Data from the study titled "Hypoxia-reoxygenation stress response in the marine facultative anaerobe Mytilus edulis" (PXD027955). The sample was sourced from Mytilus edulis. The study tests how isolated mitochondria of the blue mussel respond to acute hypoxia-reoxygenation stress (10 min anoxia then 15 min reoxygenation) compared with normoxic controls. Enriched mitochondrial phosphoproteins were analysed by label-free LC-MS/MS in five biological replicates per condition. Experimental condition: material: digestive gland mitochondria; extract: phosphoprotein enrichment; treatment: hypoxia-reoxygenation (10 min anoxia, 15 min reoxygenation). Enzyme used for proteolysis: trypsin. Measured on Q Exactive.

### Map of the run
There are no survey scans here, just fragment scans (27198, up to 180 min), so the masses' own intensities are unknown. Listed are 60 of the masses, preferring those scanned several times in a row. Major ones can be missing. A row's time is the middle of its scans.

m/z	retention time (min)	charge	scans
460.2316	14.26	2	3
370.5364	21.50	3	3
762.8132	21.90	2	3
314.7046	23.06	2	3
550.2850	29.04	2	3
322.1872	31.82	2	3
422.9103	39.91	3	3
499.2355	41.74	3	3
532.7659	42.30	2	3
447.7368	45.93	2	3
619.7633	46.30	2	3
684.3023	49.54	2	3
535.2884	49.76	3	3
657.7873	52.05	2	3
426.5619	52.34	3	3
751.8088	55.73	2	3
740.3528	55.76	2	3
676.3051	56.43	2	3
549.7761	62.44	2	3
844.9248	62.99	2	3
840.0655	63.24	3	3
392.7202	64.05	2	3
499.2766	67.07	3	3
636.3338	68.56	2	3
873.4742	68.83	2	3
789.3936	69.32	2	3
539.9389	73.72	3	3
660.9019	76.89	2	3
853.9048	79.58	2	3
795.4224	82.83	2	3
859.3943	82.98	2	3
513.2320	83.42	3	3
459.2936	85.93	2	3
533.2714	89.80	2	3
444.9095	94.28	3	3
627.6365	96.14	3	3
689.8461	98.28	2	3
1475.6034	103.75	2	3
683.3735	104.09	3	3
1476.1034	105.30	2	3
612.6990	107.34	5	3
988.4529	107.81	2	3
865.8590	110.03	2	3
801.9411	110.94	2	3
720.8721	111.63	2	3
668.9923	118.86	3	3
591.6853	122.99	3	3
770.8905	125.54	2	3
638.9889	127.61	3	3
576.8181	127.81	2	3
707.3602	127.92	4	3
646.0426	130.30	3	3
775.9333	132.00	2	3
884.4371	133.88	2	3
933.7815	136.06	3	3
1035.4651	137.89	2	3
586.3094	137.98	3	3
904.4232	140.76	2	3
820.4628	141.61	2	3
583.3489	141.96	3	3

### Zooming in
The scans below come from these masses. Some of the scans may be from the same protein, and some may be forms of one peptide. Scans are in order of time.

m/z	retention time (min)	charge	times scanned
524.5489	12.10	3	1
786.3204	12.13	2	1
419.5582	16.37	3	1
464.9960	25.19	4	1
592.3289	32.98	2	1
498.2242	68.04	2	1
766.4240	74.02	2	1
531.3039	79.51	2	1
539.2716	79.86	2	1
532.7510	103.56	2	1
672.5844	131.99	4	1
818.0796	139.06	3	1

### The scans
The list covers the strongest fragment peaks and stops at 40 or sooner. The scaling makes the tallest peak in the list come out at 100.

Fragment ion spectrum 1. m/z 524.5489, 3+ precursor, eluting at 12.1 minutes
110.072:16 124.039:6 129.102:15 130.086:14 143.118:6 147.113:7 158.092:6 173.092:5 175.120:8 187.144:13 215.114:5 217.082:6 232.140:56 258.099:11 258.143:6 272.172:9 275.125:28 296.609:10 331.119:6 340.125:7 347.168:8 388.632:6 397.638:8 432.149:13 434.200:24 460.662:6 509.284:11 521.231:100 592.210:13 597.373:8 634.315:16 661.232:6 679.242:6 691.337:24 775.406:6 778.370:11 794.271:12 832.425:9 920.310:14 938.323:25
Peptide: HHSDDSDSGLSSDGR (almost certain)
From: Uncharacterized protein (MEDL_33236, A0A8S3SGX1)
Fragment matches:
imm(H) 110.072
y1-NH3 158.092
y1 175.120
y2-NH3 215.114
y2 232.140
SGL internal 258.143
b2 275.125
b5^2 296.609
b6-H2O^2 331.119
b6^2 340.125
y3 347.168
b7-H2O^2 388.632
b7^2 397.638
b8-H2O^2 432.149
y4 434.200
b9-H2O^2 460.662
y5 521.231
b5 592.210
y6 634.315
b6-H2O 661.232
b6 679.242
y7 691.337
y8 778.370
b7 794.271
b9-H2O 920.310
b9 938.323

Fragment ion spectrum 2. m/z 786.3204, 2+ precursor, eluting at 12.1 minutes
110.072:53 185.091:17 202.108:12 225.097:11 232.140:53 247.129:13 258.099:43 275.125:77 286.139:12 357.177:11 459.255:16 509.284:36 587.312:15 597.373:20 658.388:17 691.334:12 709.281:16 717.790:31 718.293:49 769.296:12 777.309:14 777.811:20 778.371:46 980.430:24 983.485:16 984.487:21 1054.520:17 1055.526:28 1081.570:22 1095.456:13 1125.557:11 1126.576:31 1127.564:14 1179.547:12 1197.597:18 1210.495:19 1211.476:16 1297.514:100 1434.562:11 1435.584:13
The same neutral mass as scan 1, at another charge and at about the same time. Recurring here: that scan's b2, y2, y7 and y8.
Peptide: HHSDDSDSGLSSDGR (almost certain)
From: Uncharacterized protein (MEDL_33236, A0A8S3SGX1)
Fragment matches:
imm(H) 110.072
HS internal 225.097
y2 232.140
a2 247.129
b2 275.125
y7 691.334
y14-NH3^2 709.281
y14^2 717.790
y14^2 isotope 718.293
p-H2O^2 777.309
p-NH3^2 777.811
y8 778.371
y10 980.430
y11 1095.456
y12 1210.495
y13 1297.514
y14 1434.562

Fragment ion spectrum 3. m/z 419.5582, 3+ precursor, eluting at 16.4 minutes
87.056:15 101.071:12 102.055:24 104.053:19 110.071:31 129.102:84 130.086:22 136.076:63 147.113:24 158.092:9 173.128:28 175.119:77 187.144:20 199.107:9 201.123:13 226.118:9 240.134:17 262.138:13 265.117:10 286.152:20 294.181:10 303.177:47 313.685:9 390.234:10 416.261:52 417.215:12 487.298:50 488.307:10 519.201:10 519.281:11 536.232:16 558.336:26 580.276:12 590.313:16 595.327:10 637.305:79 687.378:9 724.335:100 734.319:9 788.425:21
Peptide: NPEKTEAAIQR (almost certain)
From: LRRC16 (MEDL_34273, A0A8S3SGV3)
Fragment matches:
a1 87.056
imm(Q) 101.071
imm(E) 102.055
y1-NH3 158.092
y1 175.119
b4-H2O^2 226.118
y2-NH3 286.152
y2 303.177
y3 416.261
y4 487.298
y5 558.336
y6 687.378
y7 788.425

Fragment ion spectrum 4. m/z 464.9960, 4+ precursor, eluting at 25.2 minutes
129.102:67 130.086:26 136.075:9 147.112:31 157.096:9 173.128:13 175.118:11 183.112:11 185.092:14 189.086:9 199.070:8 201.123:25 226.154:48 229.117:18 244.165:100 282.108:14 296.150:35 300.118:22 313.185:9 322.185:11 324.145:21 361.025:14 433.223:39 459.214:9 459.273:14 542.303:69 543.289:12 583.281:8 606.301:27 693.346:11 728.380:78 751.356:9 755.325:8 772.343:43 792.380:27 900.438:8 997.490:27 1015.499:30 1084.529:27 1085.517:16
Peptide: IDTTVSPKPSETKNDPK (highly likely)
From: LRRC16 (MEDL_34273, A0A8S3SGV3)
Fragment matches:
y1-H2O 129.102
y1-NH3 130.086
y1 147.112
a2 201.123
y2-H2O 226.154
b2 229.117
y2 244.165
SPK internal 313.185
y8-H2O 900.438
y9-H2O 997.490
y9 1015.499

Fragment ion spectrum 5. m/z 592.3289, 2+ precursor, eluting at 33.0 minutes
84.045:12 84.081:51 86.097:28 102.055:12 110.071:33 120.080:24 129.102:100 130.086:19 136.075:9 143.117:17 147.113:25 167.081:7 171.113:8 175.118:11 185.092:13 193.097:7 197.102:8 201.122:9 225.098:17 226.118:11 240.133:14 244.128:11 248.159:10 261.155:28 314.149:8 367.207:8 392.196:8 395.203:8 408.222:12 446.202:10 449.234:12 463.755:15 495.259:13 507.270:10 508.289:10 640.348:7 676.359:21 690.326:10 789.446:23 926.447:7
Peptide: GLSHLNISNTK (highly likely)
From: LRRC16 (MEDL_34273, A0A8S3SGV3)
Fragment matches:
imm(K-NH3) 84.081
imm(L/I) 86.097
imm(H) 110.071
y1-H2O 129.102
y1-NH3 130.086
a2 143.117
y1 147.113
b2 171.113
b3-H2O 240.133
y2 248.159
a4 367.207
b4 395.203
y4 449.234
y8^2 463.755
y9^2 507.270
b5 508.289
y6 676.359
y7 789.446

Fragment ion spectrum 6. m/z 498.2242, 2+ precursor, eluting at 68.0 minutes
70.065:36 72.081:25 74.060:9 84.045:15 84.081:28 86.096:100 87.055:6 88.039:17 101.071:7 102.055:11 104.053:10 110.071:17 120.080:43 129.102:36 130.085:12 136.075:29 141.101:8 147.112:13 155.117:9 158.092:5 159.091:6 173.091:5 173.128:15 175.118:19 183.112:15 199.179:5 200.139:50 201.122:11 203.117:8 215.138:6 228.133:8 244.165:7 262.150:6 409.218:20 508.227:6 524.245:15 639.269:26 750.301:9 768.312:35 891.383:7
Peptide: NLEDDFSR (almost certain)
From: Amino acid transporter (MEDL_65549, A0A8S3VBB4)
Fragment matches:
imm(E-H2O) 84.045
imm(L/I) 86.096
a1 87.055
imm(D) 88.039
imm(E) 102.055
imm(F) 120.080
y1-NH3 158.092
y1 175.118
a2 200.139
b2 228.133
y2 262.150
y3 409.218
y4 524.245
y5 639.269
y6-H2O 750.301
y6 768.312

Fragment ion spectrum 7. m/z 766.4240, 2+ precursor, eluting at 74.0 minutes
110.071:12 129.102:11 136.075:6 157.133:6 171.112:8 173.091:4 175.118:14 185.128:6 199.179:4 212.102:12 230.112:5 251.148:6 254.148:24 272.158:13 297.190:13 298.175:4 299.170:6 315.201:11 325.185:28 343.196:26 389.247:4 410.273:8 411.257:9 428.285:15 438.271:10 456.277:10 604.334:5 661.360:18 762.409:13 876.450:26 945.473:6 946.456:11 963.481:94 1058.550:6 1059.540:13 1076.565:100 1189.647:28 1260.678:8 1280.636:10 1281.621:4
Peptide: LGTAILSNTGSQLTR (almost certain)
From: LRRC16 (MEDL_34273, A0A8S3SGV3)
Fragment matches:
AI-CO internal 157.133
b2 171.112
TA internal 173.091
y1 175.118
AI internal 185.128
GTA-H2O internal 212.102
GTA internal 230.112
b3-H2O 254.148
b3 272.158
a4 315.201
b4-H2O 325.185
b4 343.196
y3 389.247
a5 428.285
b5-H2O 438.271
b5 456.277
y5 604.334
y6 661.360
y7 762.409
y8 876.450
y9-H2O 945.473
y9-NH3 946.456
y9 963.481
y10-H2O 1058.550
y10-NH3 1059.540
y10 1076.565
y11 1189.647
y12 1260.678

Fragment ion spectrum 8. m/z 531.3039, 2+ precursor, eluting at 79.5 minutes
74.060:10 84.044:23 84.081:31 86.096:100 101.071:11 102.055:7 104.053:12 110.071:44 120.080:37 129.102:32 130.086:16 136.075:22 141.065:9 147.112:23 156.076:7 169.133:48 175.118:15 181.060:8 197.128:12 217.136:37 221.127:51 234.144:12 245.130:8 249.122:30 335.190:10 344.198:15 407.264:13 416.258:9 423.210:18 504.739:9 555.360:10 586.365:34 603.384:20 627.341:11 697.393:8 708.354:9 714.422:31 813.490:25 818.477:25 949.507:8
Peptide: TFVQGLAIGR (highly likely)
From: Glypican-6,Glypican-4 (MEDL_27172, A0A8S3RY30)
Fragment matches:
a1 74.060
imm(Q-NH3) 84.044
imm(L/I) 86.096
imm(Q) 101.071
imm(F) 120.080
y1 175.118
a2 221.127
b2 249.122
y4 416.258
y6 586.365
y7-NH3 697.393
y7 714.422
y8 813.490

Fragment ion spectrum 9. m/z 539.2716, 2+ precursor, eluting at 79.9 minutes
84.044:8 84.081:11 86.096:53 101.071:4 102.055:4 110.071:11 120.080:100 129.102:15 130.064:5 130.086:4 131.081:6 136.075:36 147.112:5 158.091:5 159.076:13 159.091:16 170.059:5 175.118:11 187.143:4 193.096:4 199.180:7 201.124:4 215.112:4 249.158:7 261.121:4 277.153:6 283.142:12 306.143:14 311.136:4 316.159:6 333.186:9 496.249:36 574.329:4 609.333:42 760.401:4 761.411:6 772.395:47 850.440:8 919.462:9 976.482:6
Peptide: TGFYLYTGR (almost certain)
From: Tryptophan--tRNA ligase, cytoplasmic (MEDL_639, A0A8S3PQD7)
Fragment matches:
imm(L/I) 86.096
imm(F) 120.080
a2 131.081
imm(Y) 136.075
y1-NH3 158.091
b2 159.076
y1 175.118
y2-NH3 215.112
YL-CO internal 249.158
YL internal 277.153
FY-CO internal 283.142
b3 306.143
FY internal 311.136
y3-NH3 316.159
y3 333.186
y4 496.249
y5 609.333
y6 772.395
y7 919.462
y8 976.482

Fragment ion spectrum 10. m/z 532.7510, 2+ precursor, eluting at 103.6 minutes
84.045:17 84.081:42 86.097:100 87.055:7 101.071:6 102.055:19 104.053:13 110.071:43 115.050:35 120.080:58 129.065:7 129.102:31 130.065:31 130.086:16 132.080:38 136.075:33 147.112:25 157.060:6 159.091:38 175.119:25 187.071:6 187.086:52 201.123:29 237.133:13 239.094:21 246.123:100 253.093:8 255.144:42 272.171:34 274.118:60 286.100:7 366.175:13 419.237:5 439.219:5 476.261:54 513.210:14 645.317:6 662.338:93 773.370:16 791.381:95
Peptide: SWEWGFPR (almost certain)
From: Non-lysosomal glucosylceramidase (MEDL_4566, A0A8S3Q1Q2)
Fragment matches:
imm(E-H2O) 84.045
imm(E) 102.055
imm(F) 120.080
imm(W) 159.091
y1 175.119
a2 246.123
y2-NH3 255.144
y2 272.171
b2 274.118
y3 419.237
y4 476.261
y5-NH3 645.317
y5 662.338
y6-H2O 773.370
y6 791.381

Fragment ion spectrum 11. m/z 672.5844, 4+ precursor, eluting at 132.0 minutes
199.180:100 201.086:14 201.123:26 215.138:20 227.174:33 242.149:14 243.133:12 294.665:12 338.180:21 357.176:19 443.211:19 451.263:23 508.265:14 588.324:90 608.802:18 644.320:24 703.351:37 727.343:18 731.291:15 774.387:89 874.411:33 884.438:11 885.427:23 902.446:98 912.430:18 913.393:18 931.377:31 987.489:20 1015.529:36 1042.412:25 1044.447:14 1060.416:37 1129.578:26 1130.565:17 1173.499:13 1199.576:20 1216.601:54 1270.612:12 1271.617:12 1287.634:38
Peptide: LLEN[Deamidated]GDKWEAEIASNLQADHLYR at M+1 (more likely than not) or LLENGDKWEAEIASNLQADHLYR at M+2 (less likely)
Deamidation and a 13C precursor both add about 1 Da.
From: NDUFS8 (MEDL_58441, A0A8S3UYY6)
Fragment matches for the leading candidate:
a2 199.180
EA internal 201.086
LE-CO internal 215.138
b2 227.174
LQ internal 242.149
LE internal 243.133
y4^2 294.665
y2 338.180
y7-NH3^2 443.211
y3 451.263
y8^2 508.265
y4 588.324
y10^2 608.802
y11^2 644.320
y5 703.351
b13-NH3^2 727.343
y6 774.387
y7-H2O 884.438
y7-NH3 885.427
y7 902.446
y8 1015.529
y9 1129.578
y10-NH3 1199.576
y10 1216.601
y11-NH3 1270.612
y11-NH3 isotope 1271.617
y11 1287.634

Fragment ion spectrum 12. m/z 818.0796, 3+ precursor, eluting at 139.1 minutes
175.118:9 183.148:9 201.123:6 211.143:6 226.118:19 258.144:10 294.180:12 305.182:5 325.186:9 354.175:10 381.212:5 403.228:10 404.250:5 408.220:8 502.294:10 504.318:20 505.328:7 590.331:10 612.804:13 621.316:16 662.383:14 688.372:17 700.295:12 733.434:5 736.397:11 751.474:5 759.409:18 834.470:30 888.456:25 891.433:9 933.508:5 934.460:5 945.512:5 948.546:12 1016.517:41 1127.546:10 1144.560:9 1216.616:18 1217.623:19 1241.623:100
Peptide: not identified

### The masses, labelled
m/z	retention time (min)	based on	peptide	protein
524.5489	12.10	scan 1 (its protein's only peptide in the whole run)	HHSDDSDSGLSSDGR	Uncharacterized protein (A0A8S3SGX1) (rests on one peptide)
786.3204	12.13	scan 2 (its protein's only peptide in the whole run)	HHSDDSDSGLSSDGR	Uncharacterized protein (A0A8S3SGX1) (rests on one peptide)
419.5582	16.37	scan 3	NPEKTEAAIQR	LRRC16 (A0A8S3SGV3)
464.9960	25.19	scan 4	IDTTVSPKPSETKNDPK	LRRC16 (A0A8S3SGV3)
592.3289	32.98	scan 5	GLSHLNISNTK	LRRC16 (A0A8S3SGV3)
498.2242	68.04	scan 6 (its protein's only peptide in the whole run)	NLEDDFSR	Amino acid transporter (A0A8S3VBB4) (rests on one peptide)
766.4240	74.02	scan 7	LGTAILSNTGSQLTR	LRRC16 (A0A8S3SGV3)
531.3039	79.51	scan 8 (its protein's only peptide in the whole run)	TFVQGLAIGR	Glypican-6,Glypican-4 (A0A8S3RY30) (rests on one peptide)
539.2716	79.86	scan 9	TGFYLYTGR	Tryptophan--tRNA ligase, cytoplasmic (A0A8S3PQD7)
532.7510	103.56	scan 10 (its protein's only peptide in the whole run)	SWEWGFPR	Non-lysosomal glucosylceramidase (A0A8S3Q1Q2) (rests on one peptide)
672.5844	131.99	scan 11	LLEN[Deamidated]GDKWEAEIASNLQADHLYR at M+1 (uncertain)	NDUFS8 (A0A8S3UYY6)
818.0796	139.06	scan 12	unknown	-

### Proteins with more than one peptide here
- Scans 3, 4, 5 and 7: 4 peptides of LRRC16 (MEDL_34273, A0A8S3SGV3). These scans cover residues 208-222, 248-258, 542-552 and 1141-1157 of its 1363 residues.